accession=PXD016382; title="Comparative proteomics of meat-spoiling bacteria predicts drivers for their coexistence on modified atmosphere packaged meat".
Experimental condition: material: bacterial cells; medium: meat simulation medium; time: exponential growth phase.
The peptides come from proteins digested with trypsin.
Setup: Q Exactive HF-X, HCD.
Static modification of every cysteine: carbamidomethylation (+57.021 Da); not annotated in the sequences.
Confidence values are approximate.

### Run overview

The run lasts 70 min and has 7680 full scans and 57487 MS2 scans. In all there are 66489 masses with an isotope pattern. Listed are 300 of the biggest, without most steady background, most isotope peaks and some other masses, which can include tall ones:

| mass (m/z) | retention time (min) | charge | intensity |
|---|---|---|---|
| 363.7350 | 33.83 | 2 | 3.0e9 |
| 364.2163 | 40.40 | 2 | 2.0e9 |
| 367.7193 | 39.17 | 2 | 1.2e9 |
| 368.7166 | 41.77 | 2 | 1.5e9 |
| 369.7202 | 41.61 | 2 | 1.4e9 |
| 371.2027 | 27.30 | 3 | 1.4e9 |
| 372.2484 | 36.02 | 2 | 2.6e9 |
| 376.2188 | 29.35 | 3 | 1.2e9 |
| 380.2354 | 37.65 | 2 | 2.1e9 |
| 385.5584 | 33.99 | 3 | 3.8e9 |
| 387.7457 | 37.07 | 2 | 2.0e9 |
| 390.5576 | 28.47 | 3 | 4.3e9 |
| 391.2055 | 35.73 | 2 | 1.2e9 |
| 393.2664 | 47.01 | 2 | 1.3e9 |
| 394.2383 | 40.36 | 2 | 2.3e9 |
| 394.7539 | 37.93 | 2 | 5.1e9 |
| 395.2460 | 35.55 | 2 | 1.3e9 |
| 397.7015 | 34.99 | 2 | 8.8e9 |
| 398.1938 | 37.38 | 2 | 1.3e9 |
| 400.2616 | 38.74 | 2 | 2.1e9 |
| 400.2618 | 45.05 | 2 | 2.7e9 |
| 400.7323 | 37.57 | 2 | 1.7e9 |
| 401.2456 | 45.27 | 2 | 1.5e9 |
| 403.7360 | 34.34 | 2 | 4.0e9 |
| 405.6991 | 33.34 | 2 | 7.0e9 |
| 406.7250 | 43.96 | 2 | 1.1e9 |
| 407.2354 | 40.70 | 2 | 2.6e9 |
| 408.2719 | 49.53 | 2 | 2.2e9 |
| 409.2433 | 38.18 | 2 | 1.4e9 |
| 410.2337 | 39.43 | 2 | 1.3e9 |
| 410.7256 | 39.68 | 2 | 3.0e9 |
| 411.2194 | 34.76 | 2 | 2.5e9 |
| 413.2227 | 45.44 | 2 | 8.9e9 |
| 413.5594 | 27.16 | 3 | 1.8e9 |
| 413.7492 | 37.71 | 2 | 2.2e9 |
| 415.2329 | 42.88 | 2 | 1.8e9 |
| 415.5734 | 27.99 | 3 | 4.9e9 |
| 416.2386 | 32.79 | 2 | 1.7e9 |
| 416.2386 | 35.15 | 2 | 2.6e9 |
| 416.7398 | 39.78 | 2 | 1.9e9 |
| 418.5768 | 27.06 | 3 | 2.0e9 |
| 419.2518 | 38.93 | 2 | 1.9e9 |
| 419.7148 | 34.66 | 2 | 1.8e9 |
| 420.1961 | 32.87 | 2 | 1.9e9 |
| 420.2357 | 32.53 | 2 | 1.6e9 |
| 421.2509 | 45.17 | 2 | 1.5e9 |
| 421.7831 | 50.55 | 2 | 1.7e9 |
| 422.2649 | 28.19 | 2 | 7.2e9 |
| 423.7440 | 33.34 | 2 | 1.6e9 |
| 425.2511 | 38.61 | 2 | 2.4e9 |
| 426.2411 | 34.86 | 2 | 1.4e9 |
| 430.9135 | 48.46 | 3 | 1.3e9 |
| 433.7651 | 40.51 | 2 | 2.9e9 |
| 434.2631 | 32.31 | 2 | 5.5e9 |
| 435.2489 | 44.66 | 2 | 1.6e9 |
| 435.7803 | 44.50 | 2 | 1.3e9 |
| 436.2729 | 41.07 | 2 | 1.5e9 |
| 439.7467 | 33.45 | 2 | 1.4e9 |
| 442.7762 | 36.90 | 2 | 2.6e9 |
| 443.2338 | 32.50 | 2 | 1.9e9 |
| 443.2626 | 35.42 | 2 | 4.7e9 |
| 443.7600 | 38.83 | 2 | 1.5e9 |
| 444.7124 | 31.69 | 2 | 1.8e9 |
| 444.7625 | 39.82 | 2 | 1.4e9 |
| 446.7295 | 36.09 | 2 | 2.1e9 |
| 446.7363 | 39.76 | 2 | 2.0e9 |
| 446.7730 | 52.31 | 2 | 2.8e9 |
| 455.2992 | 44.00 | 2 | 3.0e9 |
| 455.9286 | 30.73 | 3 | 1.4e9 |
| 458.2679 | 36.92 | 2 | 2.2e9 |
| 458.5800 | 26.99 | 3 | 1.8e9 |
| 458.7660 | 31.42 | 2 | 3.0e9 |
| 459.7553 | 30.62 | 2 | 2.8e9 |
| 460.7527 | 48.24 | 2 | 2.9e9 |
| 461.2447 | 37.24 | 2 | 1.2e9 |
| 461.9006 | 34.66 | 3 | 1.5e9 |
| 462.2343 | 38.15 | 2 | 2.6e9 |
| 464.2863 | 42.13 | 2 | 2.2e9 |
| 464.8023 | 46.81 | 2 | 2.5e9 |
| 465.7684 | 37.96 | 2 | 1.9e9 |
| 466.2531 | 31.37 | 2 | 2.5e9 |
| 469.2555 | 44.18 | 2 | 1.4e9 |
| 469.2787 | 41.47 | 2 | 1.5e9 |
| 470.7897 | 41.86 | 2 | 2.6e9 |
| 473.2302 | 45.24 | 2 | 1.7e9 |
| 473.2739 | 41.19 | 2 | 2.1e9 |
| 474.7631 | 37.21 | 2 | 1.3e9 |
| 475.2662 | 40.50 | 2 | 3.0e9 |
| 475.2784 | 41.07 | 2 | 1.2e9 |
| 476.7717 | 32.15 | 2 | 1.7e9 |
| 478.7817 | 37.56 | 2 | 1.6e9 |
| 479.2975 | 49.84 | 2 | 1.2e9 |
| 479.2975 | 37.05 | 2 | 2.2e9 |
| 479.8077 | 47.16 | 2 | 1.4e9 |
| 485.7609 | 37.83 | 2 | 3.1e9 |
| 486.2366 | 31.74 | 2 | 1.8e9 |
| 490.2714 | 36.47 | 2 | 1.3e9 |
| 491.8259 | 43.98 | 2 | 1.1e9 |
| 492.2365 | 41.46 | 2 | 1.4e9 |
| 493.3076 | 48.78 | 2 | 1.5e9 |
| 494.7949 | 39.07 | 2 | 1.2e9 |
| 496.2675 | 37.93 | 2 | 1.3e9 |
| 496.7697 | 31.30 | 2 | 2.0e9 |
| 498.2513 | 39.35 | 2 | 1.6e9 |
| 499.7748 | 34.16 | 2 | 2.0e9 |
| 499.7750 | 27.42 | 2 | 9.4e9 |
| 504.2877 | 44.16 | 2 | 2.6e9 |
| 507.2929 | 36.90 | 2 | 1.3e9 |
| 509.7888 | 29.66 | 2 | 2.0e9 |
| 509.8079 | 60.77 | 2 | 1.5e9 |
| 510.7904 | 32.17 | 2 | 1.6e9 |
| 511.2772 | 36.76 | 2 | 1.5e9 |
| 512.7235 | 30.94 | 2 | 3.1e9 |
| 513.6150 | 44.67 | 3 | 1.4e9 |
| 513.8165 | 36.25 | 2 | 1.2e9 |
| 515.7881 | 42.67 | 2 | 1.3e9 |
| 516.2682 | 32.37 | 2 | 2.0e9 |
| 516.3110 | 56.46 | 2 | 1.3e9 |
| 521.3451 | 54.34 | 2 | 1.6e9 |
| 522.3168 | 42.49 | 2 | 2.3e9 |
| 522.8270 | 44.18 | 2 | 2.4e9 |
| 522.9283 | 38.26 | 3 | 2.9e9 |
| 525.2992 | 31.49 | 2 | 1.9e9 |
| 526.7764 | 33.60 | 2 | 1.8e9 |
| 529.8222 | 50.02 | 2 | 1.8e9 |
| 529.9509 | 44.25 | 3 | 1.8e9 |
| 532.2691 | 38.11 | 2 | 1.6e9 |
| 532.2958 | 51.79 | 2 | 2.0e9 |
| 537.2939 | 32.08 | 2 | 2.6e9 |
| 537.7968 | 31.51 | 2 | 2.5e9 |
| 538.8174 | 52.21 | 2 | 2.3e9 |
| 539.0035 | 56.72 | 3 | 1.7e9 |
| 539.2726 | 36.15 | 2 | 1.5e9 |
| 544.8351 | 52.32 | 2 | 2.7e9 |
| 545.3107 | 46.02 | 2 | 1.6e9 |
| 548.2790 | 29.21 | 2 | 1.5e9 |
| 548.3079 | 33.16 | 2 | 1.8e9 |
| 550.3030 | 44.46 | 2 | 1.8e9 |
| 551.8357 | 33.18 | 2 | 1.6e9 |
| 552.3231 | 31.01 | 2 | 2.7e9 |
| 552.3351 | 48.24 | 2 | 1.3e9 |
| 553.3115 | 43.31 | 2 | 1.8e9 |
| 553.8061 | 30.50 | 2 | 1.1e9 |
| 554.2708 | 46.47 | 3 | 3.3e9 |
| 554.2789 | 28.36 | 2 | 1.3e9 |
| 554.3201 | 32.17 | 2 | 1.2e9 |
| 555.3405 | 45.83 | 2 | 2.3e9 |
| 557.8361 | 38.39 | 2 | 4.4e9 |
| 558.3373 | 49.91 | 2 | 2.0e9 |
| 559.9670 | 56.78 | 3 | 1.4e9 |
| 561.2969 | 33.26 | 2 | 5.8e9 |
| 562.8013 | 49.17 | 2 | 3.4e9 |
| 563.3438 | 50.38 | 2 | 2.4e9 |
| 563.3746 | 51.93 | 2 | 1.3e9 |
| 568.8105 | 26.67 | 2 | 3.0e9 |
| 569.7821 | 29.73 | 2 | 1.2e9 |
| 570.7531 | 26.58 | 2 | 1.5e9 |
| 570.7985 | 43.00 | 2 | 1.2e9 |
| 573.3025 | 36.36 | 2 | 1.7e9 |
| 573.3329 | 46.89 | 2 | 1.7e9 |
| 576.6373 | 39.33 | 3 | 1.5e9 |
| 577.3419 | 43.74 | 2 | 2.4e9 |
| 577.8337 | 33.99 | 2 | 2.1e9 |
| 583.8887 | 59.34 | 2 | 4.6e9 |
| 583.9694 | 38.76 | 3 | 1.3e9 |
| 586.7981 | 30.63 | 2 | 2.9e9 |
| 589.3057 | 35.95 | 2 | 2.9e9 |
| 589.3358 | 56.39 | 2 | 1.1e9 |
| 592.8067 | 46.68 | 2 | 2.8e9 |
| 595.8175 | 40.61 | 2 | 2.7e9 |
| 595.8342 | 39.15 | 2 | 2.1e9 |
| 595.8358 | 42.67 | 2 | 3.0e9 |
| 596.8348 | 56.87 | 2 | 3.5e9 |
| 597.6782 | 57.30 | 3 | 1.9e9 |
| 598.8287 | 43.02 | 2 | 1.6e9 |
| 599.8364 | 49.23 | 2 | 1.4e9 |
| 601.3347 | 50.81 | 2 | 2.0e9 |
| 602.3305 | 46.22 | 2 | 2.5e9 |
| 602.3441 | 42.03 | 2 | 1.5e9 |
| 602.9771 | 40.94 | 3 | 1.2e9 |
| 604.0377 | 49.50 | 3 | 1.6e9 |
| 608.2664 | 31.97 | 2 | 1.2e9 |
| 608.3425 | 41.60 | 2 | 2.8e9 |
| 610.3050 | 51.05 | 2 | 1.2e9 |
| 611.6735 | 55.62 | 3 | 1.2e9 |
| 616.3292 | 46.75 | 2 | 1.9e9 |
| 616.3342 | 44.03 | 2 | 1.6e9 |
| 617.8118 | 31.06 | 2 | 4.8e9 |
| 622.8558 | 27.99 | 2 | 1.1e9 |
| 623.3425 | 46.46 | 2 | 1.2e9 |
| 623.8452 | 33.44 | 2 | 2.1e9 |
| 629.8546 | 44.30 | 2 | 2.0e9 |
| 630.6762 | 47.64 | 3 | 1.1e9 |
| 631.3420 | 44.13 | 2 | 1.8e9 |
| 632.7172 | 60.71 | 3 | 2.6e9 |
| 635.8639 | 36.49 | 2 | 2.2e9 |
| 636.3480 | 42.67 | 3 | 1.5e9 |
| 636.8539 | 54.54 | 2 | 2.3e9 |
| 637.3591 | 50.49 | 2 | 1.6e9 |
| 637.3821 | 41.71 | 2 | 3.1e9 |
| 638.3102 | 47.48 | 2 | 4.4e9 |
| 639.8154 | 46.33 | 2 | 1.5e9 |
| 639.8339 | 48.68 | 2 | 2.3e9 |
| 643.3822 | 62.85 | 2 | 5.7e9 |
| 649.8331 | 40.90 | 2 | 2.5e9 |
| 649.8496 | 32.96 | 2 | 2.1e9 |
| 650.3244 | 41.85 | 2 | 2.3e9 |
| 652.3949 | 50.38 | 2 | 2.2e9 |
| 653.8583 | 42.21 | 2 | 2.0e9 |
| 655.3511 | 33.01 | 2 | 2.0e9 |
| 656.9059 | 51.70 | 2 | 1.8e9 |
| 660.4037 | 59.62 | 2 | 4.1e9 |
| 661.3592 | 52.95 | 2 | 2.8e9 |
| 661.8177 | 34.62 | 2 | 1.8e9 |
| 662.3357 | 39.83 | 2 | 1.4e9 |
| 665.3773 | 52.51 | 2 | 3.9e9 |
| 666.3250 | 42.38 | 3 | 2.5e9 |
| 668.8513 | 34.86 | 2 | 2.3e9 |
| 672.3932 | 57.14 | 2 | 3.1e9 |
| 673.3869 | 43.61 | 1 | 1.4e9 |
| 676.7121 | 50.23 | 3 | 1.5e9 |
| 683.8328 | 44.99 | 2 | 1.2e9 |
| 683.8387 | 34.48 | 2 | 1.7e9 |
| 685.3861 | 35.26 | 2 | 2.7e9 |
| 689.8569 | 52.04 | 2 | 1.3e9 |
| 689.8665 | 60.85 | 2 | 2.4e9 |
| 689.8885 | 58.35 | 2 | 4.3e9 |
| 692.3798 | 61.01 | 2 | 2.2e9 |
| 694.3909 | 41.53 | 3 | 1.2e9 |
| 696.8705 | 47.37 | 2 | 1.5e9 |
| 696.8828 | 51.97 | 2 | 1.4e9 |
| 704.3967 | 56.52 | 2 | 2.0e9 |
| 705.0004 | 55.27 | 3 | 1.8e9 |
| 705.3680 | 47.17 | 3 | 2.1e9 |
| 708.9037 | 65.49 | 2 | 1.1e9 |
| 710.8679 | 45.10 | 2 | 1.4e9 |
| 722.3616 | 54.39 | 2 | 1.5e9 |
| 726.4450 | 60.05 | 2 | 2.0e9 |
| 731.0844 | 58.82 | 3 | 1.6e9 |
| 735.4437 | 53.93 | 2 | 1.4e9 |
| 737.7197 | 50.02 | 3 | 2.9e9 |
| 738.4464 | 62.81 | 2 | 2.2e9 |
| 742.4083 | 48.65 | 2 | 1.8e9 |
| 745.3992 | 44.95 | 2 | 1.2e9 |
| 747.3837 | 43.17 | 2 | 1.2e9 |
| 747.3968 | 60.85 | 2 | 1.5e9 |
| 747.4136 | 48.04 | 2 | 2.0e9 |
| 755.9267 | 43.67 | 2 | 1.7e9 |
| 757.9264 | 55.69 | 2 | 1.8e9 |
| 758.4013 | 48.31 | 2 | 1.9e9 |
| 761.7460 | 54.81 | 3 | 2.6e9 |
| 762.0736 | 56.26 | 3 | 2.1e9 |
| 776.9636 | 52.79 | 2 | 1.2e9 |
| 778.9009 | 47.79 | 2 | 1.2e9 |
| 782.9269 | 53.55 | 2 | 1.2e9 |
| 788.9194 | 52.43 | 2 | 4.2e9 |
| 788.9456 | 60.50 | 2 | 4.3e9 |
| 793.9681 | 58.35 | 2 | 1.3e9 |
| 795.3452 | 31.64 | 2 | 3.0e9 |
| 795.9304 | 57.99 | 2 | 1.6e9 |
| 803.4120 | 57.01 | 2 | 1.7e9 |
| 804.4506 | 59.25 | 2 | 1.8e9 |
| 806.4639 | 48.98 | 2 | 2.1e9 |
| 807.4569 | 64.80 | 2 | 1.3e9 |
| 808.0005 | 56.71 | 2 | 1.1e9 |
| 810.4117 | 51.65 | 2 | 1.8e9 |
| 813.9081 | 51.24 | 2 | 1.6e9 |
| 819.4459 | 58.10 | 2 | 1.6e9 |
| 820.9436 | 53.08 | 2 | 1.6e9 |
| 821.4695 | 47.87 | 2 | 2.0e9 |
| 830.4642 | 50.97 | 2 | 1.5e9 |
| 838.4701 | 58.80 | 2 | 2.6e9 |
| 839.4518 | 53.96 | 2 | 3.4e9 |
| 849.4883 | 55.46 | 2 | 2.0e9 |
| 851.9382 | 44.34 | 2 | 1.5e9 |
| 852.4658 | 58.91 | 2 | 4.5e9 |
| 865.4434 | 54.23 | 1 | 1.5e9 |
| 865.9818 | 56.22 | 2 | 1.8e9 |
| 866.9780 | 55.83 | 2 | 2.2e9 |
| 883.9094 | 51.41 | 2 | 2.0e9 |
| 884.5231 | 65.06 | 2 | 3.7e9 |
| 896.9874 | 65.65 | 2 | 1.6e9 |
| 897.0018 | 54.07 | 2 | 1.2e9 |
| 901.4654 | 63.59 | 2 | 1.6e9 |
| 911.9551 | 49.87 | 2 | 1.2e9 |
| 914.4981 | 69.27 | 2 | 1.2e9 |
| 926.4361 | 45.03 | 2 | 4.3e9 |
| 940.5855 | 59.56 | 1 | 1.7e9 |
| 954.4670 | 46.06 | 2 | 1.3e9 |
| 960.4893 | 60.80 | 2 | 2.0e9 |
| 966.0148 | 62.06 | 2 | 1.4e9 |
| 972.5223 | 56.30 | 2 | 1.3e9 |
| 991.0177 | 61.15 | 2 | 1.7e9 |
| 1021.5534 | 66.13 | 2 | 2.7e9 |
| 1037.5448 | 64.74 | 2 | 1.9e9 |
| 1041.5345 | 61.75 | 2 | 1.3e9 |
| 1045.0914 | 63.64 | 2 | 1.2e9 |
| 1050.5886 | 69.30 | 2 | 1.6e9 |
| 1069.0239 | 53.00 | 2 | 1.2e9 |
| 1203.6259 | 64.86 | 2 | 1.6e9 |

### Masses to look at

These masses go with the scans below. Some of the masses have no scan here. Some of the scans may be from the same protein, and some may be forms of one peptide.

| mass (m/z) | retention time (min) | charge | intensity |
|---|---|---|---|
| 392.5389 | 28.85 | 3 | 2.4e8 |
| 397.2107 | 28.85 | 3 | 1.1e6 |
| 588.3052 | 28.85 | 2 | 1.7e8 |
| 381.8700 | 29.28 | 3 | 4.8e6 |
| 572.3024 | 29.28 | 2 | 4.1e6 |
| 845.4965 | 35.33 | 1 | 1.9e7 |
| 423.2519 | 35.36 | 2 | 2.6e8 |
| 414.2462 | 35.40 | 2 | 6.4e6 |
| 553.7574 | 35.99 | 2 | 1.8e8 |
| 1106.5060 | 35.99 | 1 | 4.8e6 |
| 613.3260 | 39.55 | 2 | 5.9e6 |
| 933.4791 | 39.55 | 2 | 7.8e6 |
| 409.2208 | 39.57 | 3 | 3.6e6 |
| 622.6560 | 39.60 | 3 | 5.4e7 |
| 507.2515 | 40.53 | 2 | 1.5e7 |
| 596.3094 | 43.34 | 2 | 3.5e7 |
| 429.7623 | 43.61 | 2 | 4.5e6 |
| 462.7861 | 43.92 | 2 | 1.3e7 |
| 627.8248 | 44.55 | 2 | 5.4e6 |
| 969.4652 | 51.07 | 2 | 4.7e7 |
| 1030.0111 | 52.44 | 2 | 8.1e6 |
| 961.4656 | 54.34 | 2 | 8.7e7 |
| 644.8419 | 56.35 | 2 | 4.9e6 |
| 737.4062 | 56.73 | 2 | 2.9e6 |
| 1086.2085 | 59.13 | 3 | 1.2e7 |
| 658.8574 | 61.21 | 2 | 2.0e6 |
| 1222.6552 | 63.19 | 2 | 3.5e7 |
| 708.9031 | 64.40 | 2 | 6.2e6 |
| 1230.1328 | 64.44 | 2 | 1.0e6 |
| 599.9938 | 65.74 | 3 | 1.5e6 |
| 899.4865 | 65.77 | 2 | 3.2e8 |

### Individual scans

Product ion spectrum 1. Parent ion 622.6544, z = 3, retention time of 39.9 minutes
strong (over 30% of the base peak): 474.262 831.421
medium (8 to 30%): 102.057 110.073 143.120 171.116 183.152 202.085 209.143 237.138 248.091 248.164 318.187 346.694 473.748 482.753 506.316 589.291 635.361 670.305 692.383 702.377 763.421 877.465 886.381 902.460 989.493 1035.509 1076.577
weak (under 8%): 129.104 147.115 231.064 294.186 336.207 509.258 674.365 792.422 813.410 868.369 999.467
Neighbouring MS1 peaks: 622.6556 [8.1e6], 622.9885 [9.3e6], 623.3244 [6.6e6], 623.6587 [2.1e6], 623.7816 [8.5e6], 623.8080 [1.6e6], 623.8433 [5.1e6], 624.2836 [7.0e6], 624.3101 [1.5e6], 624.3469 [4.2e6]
First choice: HVVGLEGANSAEIDPETK
Match probability: 99%
Fragment matches: 147.115 (y(1)) | 248.164 (y(2)) | 474.262 (y(4)) | 589.291 (y(5)) | 702.377 (y(6)) | 831.421 (y(7)) | 902.460 (y(8)) | 989.493 (y(9)) | 237.138 (b(2)) | 336.207 (b(3)) | 506.316 (b(5)) | 635.361 (b(6)) | 318.187 (b(6)^2) | 692.383 (b(7)) | 346.694 (b(7)^2) | 763.421 (b(8)) | 877.465 (b(9)) | 482.753 (b(10)^2) | 129.104 (y(1)-H2O) | 813.410 (y(7)-H2O) | 473.748 (b(10)-H2O^2) | 209.143 (a(2)) | 143.120 (int GL-CO) | 171.116 (int GL) | 202.085 (int NS) | 102.057 (E immonium) | 110.073 (H immonium)

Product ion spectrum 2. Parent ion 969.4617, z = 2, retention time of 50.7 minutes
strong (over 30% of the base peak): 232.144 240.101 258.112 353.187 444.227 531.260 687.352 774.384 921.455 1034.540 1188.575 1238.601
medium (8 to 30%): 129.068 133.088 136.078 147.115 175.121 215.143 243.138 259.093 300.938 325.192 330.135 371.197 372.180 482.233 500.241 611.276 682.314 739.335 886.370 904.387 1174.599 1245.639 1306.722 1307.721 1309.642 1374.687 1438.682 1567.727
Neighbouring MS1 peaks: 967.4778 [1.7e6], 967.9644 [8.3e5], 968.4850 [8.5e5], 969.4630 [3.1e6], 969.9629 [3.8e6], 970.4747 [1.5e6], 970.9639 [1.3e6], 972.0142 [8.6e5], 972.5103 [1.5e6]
First choice: EQLEEAGM(ox)IFSGVSPDGR
Match probability: 99%
Fragment matches: 175.121 (y(1)) | 232.144 (y(2)) | 444.227 (y(4)) | 531.260 (y(5)) | 687.352 (y(7)) | 774.384 (y(8)) | 921.455 (y(9)) | 1034.540 (y(10)) | 1238.601 (y(12)) | 1309.642 (y(13)) | 1438.682 (y(14)) | 1567.727 (y(15)) | 258.112 (b(2)) | 371.197 (b(3)) | 500.241 (b(4)) | 904.387 (b(8)) | 1174.599 (y(12)-CH4SO) | 1245.639 (y(13)-CH4SO) | 1374.687 (y(14)-CH4SO) | 240.101 (b(2)-H2O) | 353.187 (b(3)-H2O) | 482.233 (b(4)-H2O) | 611.276 (b(5)-H2O) | 682.314 (b(6)-H2O) | 739.335 (b(7)-H2O) | 886.370 (b(8)-H2O) | 129.068 (int AG) | 215.143 (int LE-CO) | 243.138 (int LE) | 330.135 (int EEA) | 372.180 (int LEE)

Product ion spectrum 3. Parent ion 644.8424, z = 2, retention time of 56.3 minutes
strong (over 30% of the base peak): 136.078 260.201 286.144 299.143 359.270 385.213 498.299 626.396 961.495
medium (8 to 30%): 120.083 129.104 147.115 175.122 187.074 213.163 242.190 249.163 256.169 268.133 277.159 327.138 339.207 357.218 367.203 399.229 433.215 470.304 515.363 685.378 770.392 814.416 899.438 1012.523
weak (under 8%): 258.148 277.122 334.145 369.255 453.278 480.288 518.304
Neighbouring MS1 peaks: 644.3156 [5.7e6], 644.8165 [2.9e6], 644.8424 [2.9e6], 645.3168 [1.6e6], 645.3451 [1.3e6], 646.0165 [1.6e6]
First choice: YLIEYGFLDR
Match probability: 90%
Fragment matches: 175.122 (y(1)) | 770.392 (y(6)) | 899.438 (y(7)) | 1012.523 (y(8)) | 277.159 (b(2)) | 249.163 (a(2)) | 433.215 (int GFLD) | 120.083 (F immonium) | 136.078 (Y immonium)

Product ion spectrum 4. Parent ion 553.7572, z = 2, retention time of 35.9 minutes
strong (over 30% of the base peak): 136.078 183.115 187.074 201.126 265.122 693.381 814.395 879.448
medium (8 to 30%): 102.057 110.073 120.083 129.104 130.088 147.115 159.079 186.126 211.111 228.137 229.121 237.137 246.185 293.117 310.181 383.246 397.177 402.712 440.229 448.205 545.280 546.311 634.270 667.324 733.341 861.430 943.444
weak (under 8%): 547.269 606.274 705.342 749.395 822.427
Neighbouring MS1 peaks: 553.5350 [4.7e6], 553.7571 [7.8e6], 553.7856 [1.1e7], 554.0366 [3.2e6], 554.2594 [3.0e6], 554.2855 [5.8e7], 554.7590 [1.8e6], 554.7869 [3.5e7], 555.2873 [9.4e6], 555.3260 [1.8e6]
First choice: YEFNNTYR
Match probability: 90%
Fragment matches: 667.324 (y(5)) | 814.395 (y(6)) | 943.444 (y(7)) | 293.117 (b(2)) | 265.122 (a(2)) | 120.083 (F immonium) | 136.078 (Y immonium)

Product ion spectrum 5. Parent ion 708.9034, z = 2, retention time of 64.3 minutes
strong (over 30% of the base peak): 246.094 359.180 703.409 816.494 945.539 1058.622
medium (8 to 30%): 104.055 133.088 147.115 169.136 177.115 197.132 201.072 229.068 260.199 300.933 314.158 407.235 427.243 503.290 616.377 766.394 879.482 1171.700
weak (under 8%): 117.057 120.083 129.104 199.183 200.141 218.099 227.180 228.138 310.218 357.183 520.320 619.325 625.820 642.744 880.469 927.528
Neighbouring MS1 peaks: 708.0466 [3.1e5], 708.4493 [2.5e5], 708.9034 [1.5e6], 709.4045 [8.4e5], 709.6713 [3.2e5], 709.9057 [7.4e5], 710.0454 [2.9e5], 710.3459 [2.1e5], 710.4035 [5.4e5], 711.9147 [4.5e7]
First choice: MNLLELSLNELK
Match probability: 99%
Fragment matches: 147.115 (y(1)) | 260.199 (y(2)) | 503.290 (y(4)) | 616.377 (y(5)) | 703.409 (y(6)) | 816.494 (y(7)) | 945.539 (y(8)) | 1058.622 (y(9)) | 1171.700 (y(10)) | 246.094 (b(2)) | 359.180 (b(3)) | 129.104 (y(1)-H2O) | 927.528 (y(8)-H2O) | 229.068 (b(2)-NH3) | 218.099 (a(2)) | 199.183 (int LL-CO) | 200.141 (int NL-CO) | 227.180 (int LL) | 228.138 (int NL) | 357.183 (int LNE) | 104.055 (M immonium)

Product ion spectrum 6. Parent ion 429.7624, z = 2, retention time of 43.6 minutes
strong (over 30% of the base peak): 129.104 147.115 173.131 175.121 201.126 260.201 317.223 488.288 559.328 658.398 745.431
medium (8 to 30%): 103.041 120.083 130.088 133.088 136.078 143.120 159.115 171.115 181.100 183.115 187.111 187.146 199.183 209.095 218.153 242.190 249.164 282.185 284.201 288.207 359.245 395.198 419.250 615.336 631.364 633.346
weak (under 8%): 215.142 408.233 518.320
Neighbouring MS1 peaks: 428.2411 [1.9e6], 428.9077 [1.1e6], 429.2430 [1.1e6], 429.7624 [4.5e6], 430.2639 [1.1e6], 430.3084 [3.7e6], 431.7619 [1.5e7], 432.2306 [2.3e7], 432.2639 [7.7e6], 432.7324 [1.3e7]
First choice: LSVAEALR
Match probability: 99%
Fragment matches: 175.121 (y(1)) | 288.207 (y(2)) | 359.245 (y(3)) | 488.288 (y(4)) | 559.328 (y(5)) | 658.398 (y(6)) | 745.431 (y(7)) | 201.126 (b(2)) | 183.115 (b(2)-H2O) | 282.185 (b(3)-H2O) | 173.131 (a(2)) | 143.120 (int VA-CO) | 159.115 (int SV-CO) | 171.115 (int VA) | 187.111 (int SV)

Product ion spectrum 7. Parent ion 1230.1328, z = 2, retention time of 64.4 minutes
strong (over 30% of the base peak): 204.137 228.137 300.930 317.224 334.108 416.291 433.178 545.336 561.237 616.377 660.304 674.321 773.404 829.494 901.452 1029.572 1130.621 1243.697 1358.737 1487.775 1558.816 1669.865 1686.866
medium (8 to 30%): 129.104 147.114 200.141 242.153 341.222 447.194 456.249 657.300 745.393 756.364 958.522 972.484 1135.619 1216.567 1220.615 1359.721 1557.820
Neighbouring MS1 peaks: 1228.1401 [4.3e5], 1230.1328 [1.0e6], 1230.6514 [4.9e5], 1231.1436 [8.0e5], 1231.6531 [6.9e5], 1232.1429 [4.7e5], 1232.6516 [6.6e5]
First choice: INIDW(diox)VQAEDITAENVAEVLGK
Match probability: 90%
Fragment matches: 147.114 (y(1)) | 204.137 (y(2)) | 317.224 (y(3)) | 416.291 (y(4)) | 545.336 (y(5)) | 616.377 (y(6)) | 829.494 (y(8)) | 958.522 (y(9)) | 1029.572 (y(10)) | 1130.621 (y(11)) | 1243.697 (y(12)) | 1358.737 (y(13)) | 1487.775 (y(14)) | 1558.816 (y(15)) | 1686.866 (y(16)) | 228.137 (b(2)) | 341.222 (b(3)) | 456.249 (b(4)) | 674.321 (b(5)) | 773.404 (b(6)) | 901.452 (b(7)) | 972.484 (b(8)) | 1216.567 (b(10)) | 129.104 (y(1)-H2O) | 1669.865 (y(16)-NH3) | 657.300 (b(5)-NH3) | 756.364 (b(6)-NH3) | 200.141 (a(2)) | 745.393 (a(6)) | 334.108 (int DW(diox)) | 433.178 (int DW(diox)V) | 447.194 (int IDW(diox)) | 561.237 (int NIDW(diox))

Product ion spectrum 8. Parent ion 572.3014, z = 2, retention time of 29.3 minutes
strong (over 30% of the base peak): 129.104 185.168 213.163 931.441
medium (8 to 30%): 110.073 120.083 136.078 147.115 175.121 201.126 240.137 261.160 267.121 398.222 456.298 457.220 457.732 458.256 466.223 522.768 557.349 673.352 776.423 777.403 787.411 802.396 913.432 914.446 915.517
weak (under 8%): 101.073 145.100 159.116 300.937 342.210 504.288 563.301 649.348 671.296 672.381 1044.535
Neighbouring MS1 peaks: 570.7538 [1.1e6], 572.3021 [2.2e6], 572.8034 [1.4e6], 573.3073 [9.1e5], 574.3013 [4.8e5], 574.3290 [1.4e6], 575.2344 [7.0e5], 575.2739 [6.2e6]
First choice: VIEEFQHNK
Match probability: 99%
Fragment matches: 147.115 (y(1)) | 261.160 (y(2)) | 398.222 (y(3)) | 673.352 (y(5)) | 802.396 (y(6)) | 931.441 (y(7)) | 466.223 (y(7)^2) | 1044.535 (y(8)) | 522.768 (y(8)^2) | 213.163 (b(2)) | 342.210 (b(3)) | 129.104 (y(1)-H2O) | 913.432 (y(7)-H2O) | 457.220 (y(7)-H2O^2) | 185.168 (a(2)) | 563.301 (p-H2O^2) | 101.073 (Q immonium) | 110.073 (H immonium) | 120.083 (F immonium)

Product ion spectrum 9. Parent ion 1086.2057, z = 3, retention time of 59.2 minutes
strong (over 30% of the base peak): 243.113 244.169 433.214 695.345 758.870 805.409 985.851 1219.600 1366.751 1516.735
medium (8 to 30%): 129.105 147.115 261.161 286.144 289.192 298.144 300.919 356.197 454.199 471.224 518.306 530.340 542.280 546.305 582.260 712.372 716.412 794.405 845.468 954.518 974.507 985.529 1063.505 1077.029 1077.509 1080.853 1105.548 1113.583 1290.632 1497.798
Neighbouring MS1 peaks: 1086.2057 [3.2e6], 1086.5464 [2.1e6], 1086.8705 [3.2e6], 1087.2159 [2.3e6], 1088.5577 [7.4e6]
First choice: QNLDQIVCDKLNIDAPEANMEEWGALAAK
Match probability: 99%
Fragment matches: 147.115 (y(1)) | 289.192 (y(3)) | 530.340 (y(6)) | 716.412 (y(7)) | 845.468 (y(8)) | 974.507 (y(9)) | 1105.548 (y(10)) | 1219.600 (y(11)) | 1290.632 (y(12)) | 1516.735 (y(14)) | 758.870 (y(14)^2) | 243.113 (b(2)) | 356.197 (b(3)) | 471.224 (b(4)) | 712.372 (b(6)) | 129.105 (y(1)-H2O) | 454.199 (b(4)-NH3) | 582.260 (b(5)-NH3) | 695.345 (b(6)-NH3) | 298.144 (int APE)

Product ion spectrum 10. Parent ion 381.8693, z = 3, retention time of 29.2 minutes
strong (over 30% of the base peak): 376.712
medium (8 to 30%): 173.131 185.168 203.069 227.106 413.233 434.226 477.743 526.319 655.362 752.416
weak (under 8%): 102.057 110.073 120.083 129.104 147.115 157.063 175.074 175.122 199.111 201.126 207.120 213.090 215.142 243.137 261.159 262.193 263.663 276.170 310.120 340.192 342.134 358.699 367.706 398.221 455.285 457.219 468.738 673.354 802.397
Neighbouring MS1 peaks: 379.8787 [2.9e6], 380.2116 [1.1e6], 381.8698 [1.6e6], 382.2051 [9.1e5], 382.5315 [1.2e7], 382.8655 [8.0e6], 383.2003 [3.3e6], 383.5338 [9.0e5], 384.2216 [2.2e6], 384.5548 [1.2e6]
The same neutral mass as scan 8, in a different charge state and at about the same time. The peaks in common include that scan's y(1), y(2), y(3), y(5) and y(6).
First choice: VIEEFQHNK
Match probability: 90%
Fragment matches: 147.115 (y(1)) | 261.159 (y(2)) | 398.221 (y(3)) | 673.354 (y(5)) | 802.397 (y(6)) | 129.104 (y(1)-H2O) | 457.219 (y(7)-H2O^2) | 185.168 (a(2)) | 102.057 (E immonium) | 110.073 (H immonium) | 120.083 (F immonium)

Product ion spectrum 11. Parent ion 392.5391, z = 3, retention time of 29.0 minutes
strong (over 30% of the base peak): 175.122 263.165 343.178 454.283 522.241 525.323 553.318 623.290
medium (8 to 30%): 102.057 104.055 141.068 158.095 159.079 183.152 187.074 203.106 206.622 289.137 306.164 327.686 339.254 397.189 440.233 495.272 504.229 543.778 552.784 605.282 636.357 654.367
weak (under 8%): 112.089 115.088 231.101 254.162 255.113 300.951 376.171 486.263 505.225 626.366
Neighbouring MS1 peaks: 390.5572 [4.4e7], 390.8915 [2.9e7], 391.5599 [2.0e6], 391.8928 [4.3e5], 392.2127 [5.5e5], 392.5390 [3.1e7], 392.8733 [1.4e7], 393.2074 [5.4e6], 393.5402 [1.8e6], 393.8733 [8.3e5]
First choice: ADRPITESMR
Match probability: 99%
Fragment matches: 175.122 (y(1)) | 306.164 (y(2)) | 522.241 (y(4)) | 623.290 (y(5)) | 495.272 (y(8)^2) | 552.784 (y(9)^2) | 187.074 (b(2)) | 343.178 (b(3)) | 440.233 (b(4)) | 553.318 (b(5)) | 654.367 (b(6)) | 327.686 (b(6)^2) | 158.095 (y(1)-NH3) | 289.137 (y(2)-NH3) | 376.171 (y(3)-NH3) | 504.229 (y(4)-H2O) | 605.282 (y(5)-H2O) | 486.263 (y(8)-H2O^2) | 543.778 (y(9)-H2O^2) | 636.357 (b(6)-H2O) | 159.079 (a(2)) | 525.323 (a(5)) | 203.106 (int TE-CO) | 231.101 (int TE) | 102.057 (E immonium) | 104.055 (M immonium) | 112.089 (R-NH3 immonium)

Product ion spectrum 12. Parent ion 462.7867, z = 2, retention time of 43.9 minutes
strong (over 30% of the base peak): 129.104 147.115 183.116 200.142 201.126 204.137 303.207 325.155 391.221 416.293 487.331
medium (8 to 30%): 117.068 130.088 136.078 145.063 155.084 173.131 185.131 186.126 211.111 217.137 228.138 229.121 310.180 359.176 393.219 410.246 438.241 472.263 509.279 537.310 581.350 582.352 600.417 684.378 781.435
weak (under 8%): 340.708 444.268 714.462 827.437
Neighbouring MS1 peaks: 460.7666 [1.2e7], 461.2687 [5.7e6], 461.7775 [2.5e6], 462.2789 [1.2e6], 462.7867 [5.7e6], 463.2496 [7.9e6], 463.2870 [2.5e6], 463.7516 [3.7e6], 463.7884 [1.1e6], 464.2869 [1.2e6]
First choice: (pyro)-EVNIALVGK
Match probability: 75%
Fragment matches: 147.115 (y(1)) | 204.137 (y(2)) | 303.207 (y(3)) | 416.293 (y(4)) | 487.331 (y(5)) | 600.417 (y(6)) | 714.462 (y(7)) | 211.111 (b(2)) | 325.155 (b(3)) | 438.241 (b(4)) | 509.279 (b(5)) | 129.104 (y(1)-H2O) | 130.088 (y(1)-NH3) | 186.126 (y(2)-H2O) | 183.116 (a(2)) | 410.246 (a(4)) | 185.131 (int IA) | 200.142 (int NI-CO) | 228.138 (int NI)

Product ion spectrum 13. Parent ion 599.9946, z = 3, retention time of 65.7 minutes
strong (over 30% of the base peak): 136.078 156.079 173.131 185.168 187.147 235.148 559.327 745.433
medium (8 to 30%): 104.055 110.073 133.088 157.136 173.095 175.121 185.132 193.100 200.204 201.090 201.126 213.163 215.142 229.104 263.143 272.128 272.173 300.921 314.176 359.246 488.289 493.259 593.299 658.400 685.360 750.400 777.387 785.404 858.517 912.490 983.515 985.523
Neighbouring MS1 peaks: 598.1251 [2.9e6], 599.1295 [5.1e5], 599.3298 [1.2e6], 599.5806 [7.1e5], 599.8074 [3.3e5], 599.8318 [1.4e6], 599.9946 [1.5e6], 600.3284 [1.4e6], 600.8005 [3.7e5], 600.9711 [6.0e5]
Against scan 6, the neutral mass is about 939.45 Da heavier. The peaks in common include that scan's y(1), y(3), y(4), y(5), y(6) and y(7).
First choice: YVSLQDAYLSVAEALR
Match probability: 99%
Fragment matches: 175.121 (y(1)) | 359.246 (y(3)) | 488.289 (y(4)) | 559.327 (y(5)) | 658.400 (y(6)) | 745.433 (y(7)) | 858.517 (y(8)) | 263.143 (b(2)) | 777.387 (b(7)) | 235.148 (a(2)) | 157.136 (int AL-CO) | 173.095 (int AE-CO) | 173.131 (int SL-CO) | 185.132 (int AL) | 201.090 (int AE) | 201.126 (int SL) | 272.128 (int AEA) | 314.176 (int EAL) | 136.078 (Y immonium)

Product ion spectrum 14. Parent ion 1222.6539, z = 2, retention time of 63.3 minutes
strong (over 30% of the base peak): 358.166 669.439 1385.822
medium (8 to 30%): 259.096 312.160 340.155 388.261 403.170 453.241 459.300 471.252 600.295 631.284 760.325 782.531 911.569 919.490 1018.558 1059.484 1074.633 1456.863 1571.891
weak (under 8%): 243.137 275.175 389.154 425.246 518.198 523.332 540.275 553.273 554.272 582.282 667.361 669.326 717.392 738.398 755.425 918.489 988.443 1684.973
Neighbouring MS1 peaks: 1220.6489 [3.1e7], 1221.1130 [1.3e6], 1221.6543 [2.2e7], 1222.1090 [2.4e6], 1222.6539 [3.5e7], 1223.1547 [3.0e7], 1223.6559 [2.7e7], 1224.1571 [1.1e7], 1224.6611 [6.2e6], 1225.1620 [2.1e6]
First choice: EEVIECIDAPTLYEIPLALQK
Match probability: 99%
Fragment matches: 275.175 (y(2)) | 388.261 (y(3)) | 459.300 (y(4)) | 669.439 (y(6)) | 782.531 (y(7)) | 911.569 (y(8)) | 1074.633 (y(9)) | 1385.822 (y(12)) | 1456.863 (y(13)) | 1571.891 (y(14)) | 1684.973 (y(15)) | 259.096 (b(2)) | 358.166 (b(3)) | 471.252 (b(4)) | 600.295 (b(5)) | 760.325 (b(6)) | 988.443 (b(8)) | 1059.484 (b(9)) | 340.155 (b(3)-H2O) | 453.241 (b(4)-H2O) | 582.282 (b(5)-H2O) | 243.137 (int IE) | 389.154 (int CID) | 403.170 (int IEC) | 518.198 (int ECID) | 523.332 (int PLALQ) | 717.392 (int PTLYEI)

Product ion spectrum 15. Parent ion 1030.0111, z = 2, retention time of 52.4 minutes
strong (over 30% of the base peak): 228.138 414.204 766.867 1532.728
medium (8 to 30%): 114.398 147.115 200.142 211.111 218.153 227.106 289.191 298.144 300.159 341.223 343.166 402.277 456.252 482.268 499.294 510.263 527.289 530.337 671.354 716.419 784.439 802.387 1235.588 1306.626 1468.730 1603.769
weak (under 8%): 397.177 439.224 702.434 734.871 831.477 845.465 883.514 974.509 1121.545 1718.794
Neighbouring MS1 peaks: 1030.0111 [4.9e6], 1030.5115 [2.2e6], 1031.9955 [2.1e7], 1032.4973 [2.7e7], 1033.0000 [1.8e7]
Relative to scan 9, the neutral mass is about 1197.59 Da lighter. The peaks in common include scan 9's y(1), y(3), y(6), y(7), y(8) and y(9).
First choice: LNIDAPEANM(ox)EEWGALAAK
Match probability: 99%
Fragment matches: 147.115 (y(1)) | 218.153 (y(2)) | 289.191 (y(3)) | 402.277 (y(4)) | 530.337 (y(6)) | 716.419 (y(7)) | 845.465 (y(8)) | 974.509 (y(9)) | 1121.545 (y(10)) | 1235.588 (y(11)) | 1306.626 (y(12)) | 1532.728 (y(14)) | 766.867 (y(14)^2) | 1603.769 (y(15)) | 802.387 (y(15)^2) | 1718.794 (y(16)) | 228.138 (b(2)) | 341.223 (b(3)) | 456.252 (b(4)) | 527.289 (b(5)) | 1468.730 (y(14)-CH4SO) | 734.871 (y(14)-CH4SO^2) | 211.111 (b(2)-NH3) | 439.224 (b(4)-NH3) | 510.263 (b(5)-NH3) | 200.142 (a(2)) | 499.294 (a(5)) | 227.106 (int PE) | 298.144 (int APE) | 300.159 (int IDA) | 343.166 (int NID) | 414.204 (int NIDA)

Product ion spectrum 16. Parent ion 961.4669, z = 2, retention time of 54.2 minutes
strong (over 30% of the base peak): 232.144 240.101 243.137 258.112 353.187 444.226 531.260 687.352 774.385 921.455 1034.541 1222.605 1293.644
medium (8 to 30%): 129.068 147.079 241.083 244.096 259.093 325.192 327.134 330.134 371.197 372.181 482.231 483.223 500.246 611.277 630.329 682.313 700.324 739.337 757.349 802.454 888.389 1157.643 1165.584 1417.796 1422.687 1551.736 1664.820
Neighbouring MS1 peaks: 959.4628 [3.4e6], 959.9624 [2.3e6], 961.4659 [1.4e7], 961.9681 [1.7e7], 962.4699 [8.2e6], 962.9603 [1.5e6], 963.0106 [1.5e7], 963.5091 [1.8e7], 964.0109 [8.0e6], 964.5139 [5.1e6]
Against scan 2, this peptide measures about 15.99 Da lighter. Recurring here: that scan's b(4), y(2), y(4), y(5), y(7), y(8), y(9) and y(10). Moved by the same mass: scan 2's b(8) to 888.389, y(12) to 1222.605, y(13) to 1293.644, y(14) to 1422.687, y(15) to 1551.736.
First choice: EQLEEAGMIFSGVSPDGR
Match probability: 99%
Fragment matches: 232.144 (y(2)) | 444.226 (y(4)) | 531.260 (y(5)) | 630.329 (y(6)) | 687.352 (y(7)) | 774.385 (y(8)) | 921.455 (y(9)) | 1034.541 (y(10)) | 1165.584 (y(11)) | 1222.605 (y(12)) | 1293.644 (y(13)) | 1422.687 (y(14)) | 1551.736 (y(15)) | 1664.820 (y(16)) | 258.112 (b(2)) | 371.197 (b(3)) | 500.246 (b(4)) | 700.324 (b(6)) | 757.349 (b(7)) | 888.389 (b(8)) | 240.101 (b(2)-H2O) | 241.083 (b(2)-NH3) | 353.187 (b(3)-H2O) | 482.231 (b(4)-H2O) | 611.277 (b(5)-H2O) | 682.313 (b(6)-H2O) | 739.337 (b(7)-H2O) | 129.068 (int AG) | 243.137 (int LE) | 330.134 (int EEA) | 372.181 (int LEE)

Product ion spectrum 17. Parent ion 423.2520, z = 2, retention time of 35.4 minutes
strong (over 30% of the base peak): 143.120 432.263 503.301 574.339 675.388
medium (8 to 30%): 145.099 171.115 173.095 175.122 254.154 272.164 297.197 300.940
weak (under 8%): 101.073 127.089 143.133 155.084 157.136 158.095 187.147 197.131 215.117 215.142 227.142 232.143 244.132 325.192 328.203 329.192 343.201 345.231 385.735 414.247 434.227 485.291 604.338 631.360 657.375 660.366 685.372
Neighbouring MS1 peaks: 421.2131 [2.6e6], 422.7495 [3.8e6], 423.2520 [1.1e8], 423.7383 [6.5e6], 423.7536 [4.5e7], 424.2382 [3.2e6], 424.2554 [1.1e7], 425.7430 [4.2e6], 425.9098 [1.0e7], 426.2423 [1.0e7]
First choice: GITAASLGR
Match probability: 99%
Fragment matches: 175.122 (y(1)) | 232.143 (y(2)) | 345.231 (y(3)) | 432.263 (y(4)) | 503.301 (y(5)) | 574.339 (y(6)) | 675.388 (y(7)) | 171.115 (b(2)) | 272.164 (b(3)) | 343.201 (b(4)) | 158.095 (y(1)-NH3) | 215.117 (y(2)-NH3) | 328.203 (y(3)-NH3) | 485.291 (y(5)-H2O) | 657.375 (y(7)-H2O) | 329.192 (y(7)-H2O^2) | 385.735 (y(8)-H2O^2) | 254.154 (b(3)-H2O) | 325.192 (b(4)-H2O) | 143.120 (a(2)) | 414.247 (p-H2O^2) | 145.099 (int TA-CO) | 155.084 (int TA-H2O) | 173.095 (int TA) | 187.147 (int IT-CO) | 197.131 (int IT-H2O) | 215.142 (int IT) | 244.132 (int TAA)

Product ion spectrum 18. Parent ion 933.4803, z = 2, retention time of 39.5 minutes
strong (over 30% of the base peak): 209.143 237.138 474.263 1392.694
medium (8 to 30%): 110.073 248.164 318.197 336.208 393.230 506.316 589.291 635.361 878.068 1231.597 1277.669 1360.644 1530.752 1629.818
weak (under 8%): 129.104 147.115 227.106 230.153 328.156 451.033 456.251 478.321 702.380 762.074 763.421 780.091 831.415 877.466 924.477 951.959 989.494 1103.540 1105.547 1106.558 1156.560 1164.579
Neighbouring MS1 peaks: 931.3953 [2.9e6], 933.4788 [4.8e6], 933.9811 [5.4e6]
Same neutral mass as scan 1, at another charge and at about the same time. Recurring here: scan 1's b(9), y(1), y(2), y(4), y(5), y(6), y(7) and y(9).
First choice: HVVGLEGANSAEIDPETK
Match probability: 99%
Fragment matches: 147.115 (y(1)) | 248.164 (y(2)) | 474.263 (y(4)) | 589.291 (y(5)) | 702.380 (y(6)) | 831.415 (y(7)) | 989.494 (y(9)) | 1103.540 (y(10)) | 1231.597 (y(12)) | 1360.644 (y(13)) | 1530.752 (y(15)) | 1629.818 (y(16)) | 237.138 (b(2)) | 336.208 (b(3)) | 393.230 (b(4)) | 506.316 (b(5)) | 635.361 (b(6)) | 763.421 (b(8)) | 877.466 (b(9)) | 1164.579 (b(12)) | 1277.669 (b(13)) | 1392.694 (b(14)) | 129.104 (y(1)-H2O) | 230.153 (y(2)-H2O) | 456.251 (y(4)-H2O) | 1156.560 (y(11)-H2O) | 318.197 (b(3)-H2O) | 209.143 (a(2)) | 478.321 (a(5)) | 924.477 (p-H2O^2) | 227.106 (int PE) | 328.156 (int PET) | 110.073 (H immonium)

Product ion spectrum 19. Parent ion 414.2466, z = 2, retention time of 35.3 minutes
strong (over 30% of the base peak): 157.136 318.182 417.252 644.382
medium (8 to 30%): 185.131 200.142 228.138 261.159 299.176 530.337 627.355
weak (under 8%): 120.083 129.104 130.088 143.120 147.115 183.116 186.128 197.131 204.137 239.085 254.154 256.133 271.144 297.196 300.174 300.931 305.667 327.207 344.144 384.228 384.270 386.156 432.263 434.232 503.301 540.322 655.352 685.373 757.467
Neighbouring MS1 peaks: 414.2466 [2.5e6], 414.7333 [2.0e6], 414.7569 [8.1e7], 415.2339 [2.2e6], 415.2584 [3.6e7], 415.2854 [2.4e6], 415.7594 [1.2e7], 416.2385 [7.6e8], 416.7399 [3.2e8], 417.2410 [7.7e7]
First choice: GIT(-h2o)AASLGR
Match probability: 30%
Fragment matches: 432.263 (y(4)) | 503.301 (y(5)) | 254.154 (b(3)) | 143.120 (a(2))

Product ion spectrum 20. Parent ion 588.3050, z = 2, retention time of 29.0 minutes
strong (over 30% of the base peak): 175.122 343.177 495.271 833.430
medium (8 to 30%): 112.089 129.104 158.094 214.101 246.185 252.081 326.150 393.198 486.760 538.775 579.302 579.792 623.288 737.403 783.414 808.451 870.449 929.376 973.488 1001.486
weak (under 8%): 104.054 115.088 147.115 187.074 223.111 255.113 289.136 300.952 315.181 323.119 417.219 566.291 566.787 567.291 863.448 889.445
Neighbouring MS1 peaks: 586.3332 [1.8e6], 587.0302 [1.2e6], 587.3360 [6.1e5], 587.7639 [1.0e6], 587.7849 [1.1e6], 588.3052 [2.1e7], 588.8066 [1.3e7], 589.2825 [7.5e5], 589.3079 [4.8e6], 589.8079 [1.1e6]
The same neutral mass as scan 11, at another charge and at about the same time. Shared peaks include scan 11's b(2), b(3), y(1), y(5) and y(8)^2.
First choice: ADRPITESMR
Match probability: 99%
Fragment matches: 175.122 (y(1)) | 393.198 (y(3)) | 623.288 (y(5)) | 833.430 (y(7)) | 417.219 (y(7)^2) | 495.271 (y(8)^2) | 187.074 (b(2)) | 343.177 (b(3)) | 783.414 (b(7)) | 870.449 (b(8)) | 1001.486 (b(9)) | 158.094 (y(1)-NH3) | 289.136 (y(2)-NH3) | 486.760 (y(8)-NH3^2) | 326.150 (b(3)-NH3) | 315.181 (a(3)) | 973.488 (a(9)) | 579.302 (p-H2O^2) | 579.792 (p-NH3^2) | 104.054 (M immonium) | 112.089 (R-NH3 immonium)

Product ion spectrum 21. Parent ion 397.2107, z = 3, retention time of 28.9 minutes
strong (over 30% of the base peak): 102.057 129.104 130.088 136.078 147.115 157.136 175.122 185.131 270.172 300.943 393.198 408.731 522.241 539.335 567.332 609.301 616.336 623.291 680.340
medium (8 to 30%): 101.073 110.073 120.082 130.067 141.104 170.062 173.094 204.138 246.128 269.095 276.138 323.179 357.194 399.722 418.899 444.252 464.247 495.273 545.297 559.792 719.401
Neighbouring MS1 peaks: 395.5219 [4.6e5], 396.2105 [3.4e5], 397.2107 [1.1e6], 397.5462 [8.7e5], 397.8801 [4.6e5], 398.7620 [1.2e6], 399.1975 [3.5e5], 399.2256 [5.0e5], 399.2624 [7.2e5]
First choice: not identified

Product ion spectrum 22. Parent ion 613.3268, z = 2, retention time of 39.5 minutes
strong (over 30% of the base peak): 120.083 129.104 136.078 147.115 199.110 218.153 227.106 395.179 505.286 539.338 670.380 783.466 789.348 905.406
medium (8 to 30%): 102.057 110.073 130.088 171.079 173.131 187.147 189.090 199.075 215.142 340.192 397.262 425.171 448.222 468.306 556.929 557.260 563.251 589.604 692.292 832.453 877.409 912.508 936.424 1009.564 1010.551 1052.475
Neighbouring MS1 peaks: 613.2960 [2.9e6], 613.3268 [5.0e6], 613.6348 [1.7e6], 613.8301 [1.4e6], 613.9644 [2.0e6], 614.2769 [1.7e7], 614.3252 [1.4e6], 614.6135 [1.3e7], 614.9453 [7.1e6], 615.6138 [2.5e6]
First choice: ESPELMAAHLK
Match probability: 99%
Fragment matches: 147.115 (y(1)) | 397.262 (y(3)) | 539.338 (y(5)) | 670.380 (y(6)) | 783.466 (y(7)) | 912.508 (y(8)) | 1009.564 (y(9)) | 505.286 (y(9)^2) | 129.104 (y(1)-H2O) | 130.088 (y(1)-NH3) | 199.075 (b(2)-H2O) | 425.171 (b(4)-H2O) | 102.057 (a(1)) | 189.090 (a(2)) | 340.192 (int PEL) | 110.073 (H immonium)
Likely also present: RPGGFCTEFPEDGESR/3 at m/z 614.28, with 448.222 (y(4)) | 563.251 (y(5)) | 692.292 (y(6)) | 789.348 (y(7)) | 905.406 (b(8)) | 936.424 (y(8)) | 1052.475 (b(9))

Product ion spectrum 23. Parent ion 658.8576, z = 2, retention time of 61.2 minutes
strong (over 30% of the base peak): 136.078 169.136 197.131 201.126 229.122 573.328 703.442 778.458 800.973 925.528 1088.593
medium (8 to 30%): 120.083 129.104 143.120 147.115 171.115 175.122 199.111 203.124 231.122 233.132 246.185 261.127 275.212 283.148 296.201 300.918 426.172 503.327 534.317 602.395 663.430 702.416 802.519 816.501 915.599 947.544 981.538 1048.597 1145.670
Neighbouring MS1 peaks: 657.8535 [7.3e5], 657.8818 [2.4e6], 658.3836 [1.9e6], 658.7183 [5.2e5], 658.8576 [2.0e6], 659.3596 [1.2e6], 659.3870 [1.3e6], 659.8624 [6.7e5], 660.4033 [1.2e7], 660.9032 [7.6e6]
First choice: DIYFDYVILR
Match probability: 99%
Fragment matches: 175.122 (y(1)) | 663.430 (y(5)) | 778.458 (y(6)) | 925.528 (y(7)) | 1088.593 (y(8)) | 229.122 (b(2)) | 201.126 (a(2)) | 426.172 (int YFD) | 120.083 (F immonium) | 136.078 (Y immonium)

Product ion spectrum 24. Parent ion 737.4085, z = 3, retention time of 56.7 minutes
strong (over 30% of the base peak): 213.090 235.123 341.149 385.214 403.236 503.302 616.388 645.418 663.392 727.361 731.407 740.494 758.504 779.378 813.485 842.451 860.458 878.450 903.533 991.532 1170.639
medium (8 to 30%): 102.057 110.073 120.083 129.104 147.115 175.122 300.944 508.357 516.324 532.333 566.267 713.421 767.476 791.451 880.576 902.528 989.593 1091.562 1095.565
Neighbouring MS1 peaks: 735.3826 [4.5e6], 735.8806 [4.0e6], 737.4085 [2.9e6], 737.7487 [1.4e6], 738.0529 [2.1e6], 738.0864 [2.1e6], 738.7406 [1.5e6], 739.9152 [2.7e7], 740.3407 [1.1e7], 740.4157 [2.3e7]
First choice: HPIIALLPD(-h2o)QNGVEDLGGTLR
Match probability: 25%
Other possibilities: HPIIALLPDQNGVE(-h2o)DLGGTLR, 10%
These differ only in where the modification sits.
Fragment matches (first sequence): 175.122 (y(1)) | 503.302 (y(5)) | 616.388 (y(6)) | 860.458 (y(8)) | 235.123 (b(2)) | 532.333 (b(5)) | 645.418 (b(6)) | 758.504 (b(7)) | 842.451 (y(8)-H2O) | 740.494 (b(7)-H2O) | 508.357 (int PIIAL) | 102.057 (E immonium) | 110.073 (H immonium)

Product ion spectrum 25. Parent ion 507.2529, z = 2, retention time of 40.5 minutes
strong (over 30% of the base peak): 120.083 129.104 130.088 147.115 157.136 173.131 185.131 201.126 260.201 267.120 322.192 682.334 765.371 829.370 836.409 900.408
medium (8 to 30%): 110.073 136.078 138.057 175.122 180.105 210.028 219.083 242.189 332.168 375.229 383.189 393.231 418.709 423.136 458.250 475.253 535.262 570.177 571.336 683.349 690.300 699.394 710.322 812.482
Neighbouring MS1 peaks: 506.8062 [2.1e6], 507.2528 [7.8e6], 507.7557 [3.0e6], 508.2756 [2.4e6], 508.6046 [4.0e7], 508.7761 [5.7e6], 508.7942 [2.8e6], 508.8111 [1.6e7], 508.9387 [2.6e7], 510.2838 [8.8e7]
First choice: LAM(ox)FCDIK
Match probability: 99%
Fragment matches: 147.115 (y(1)) | 260.201 (y(2)) | 375.229 (y(3)) | 535.262 (y(4)) | 682.334 (y(5)) | 829.370 (y(6)) | 900.408 (y(7)) | 185.131 (b(2)) | 332.168 (b(3)) | 129.104 (y(1)-H2O) | 130.088 (y(1)-NH3) | 242.189 (y(2)-H2O) | 765.371 (y(6)-CH4SO) | 836.409 (y(7)-CH4SO) | 690.300 (b(6)-CH4SO) | 157.136 (a(2)) | 475.253 (p-CH4SO^2) | 219.083 (int AM(ox)) | 423.136 (int FCD) | 570.177 (int M(ox)FCD) | 120.083 (F immonium)

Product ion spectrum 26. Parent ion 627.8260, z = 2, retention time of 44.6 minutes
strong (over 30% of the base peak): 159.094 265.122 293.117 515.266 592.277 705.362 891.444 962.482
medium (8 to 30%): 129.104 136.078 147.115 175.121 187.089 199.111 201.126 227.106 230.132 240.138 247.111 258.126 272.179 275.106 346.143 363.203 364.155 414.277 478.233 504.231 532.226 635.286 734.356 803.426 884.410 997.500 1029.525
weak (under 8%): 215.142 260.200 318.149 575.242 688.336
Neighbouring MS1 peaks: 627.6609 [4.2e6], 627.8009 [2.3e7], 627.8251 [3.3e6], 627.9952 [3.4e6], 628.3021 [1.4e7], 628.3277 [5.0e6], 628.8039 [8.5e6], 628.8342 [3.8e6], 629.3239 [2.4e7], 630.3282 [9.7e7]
First choice: EKLAMFCDIK
Match probability: 90%
Fragment matches: 147.115 (y(1)) | 260.200 (y(2)) | 884.410 (y(7)) | 997.500 (y(8)) | 240.138 (b(2)-H2O)

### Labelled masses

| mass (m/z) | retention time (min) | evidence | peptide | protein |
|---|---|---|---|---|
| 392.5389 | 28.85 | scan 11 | ADRPITESMR | pyrG |
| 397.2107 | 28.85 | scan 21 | not assigned | - |
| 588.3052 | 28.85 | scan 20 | ADRPITESMR | pyrG |
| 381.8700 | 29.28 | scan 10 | VIEEFQHNK | DUF2087 domain-containing protein (A0A1D2LYK4) |
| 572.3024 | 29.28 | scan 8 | VIEEFQHNK | DUF2087 domain-containing protein (A0A1D2LYK4) |
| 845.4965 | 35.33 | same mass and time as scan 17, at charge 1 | GITAASLGR | pyrG |
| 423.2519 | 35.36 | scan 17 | GITAASLGR | pyrG |
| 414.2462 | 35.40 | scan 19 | GIT(-h2o)AASLGR (only a guess) | pyrG, if the peptide is right |
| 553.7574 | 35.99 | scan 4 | YEFNNTYR | pyrG |
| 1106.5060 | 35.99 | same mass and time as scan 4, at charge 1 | YEFNNTYR | pyrG |
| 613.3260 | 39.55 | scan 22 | ESPELMAAHLK | DUF2087 domain-containing protein (A0A1D2LYK4) |
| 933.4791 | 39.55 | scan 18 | HVVGLEGANSAEIDPETK | pyrG |
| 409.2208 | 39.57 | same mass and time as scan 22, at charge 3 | ESPELMAAHLK | DUF2087 domain-containing protein (A0A1D2LYK4) |
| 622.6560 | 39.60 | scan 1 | HVVGLEGANSAEIDPETK | pyrG |
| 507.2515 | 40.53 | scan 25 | LAM(ox)FCDIK | pyrG |
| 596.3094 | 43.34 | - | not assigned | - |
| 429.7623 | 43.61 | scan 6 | LSVAEALR | pyrG |
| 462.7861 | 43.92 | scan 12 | (pyro)-EVNIALVGK (uncertain) | pyrG, if the peptide is right |
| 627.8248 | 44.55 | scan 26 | EKLAMFCDIK | pyrG |
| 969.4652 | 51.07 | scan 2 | EQLEEAGM(ox)IFSGVSPDGR | pyrG |
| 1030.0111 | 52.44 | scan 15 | LNIDAPEANM(ox)EEWGALAAK | pyrG |
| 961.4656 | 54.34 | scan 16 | EQLEEAGMIFSGVSPDGR | pyrG |
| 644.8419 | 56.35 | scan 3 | YLIEYGFLDR | DUF2087 domain-containing protein (A0A1D2LYK4) |
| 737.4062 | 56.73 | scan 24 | HPIIALLPD(-h2o)QNGVEDLGGTLR (only a guess) | pyrG, if the peptide is right |
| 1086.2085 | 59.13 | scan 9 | QNLDQIVCDKLNIDAPEANMEEWGALAAK | pyrG |
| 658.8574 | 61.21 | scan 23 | DIYFDYVILR | DUF2087 domain-containing protein (A0A1D2LYK4) |
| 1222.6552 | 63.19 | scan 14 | EEVIECIDAPTLYEIPLALQK | pyrG |
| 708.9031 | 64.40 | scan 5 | MNLLELSLNELK | DUF2087 domain-containing protein (A0A1D2LYK4) |
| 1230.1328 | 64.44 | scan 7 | INIDW(diox)VQAEDITAENVAEVLGK | pyrG |
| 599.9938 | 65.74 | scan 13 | YVSLQDAYLSVAEALR | pyrG |
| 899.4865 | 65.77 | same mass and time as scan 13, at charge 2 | YVSLQDAYLSVAEALR | pyrG |

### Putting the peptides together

- Scans 1, 2, 4, 6, 7, 9, 11, 13, 14, 15, 16, 17, 18, 20, 25 and 26: 13 peptides of CTP synthase (pyrG, A0A1D2JY35). These scans cover residues 18-26, 213-232, 234-283, 299-314, 324-345, 394-411 and 464-489 of its 533 residues. Scans 12, 19 and 24 may belong here too.
- Scans 3, 5, 8, 10, 22 and 23: 5 peptides of DUF2087 domain-containing protein (CNY62_00395, A0A1D2LYK4). These scans cover residues 1-12, 37-47, 187-195, 208-217 and 219-228 of its 239 residues.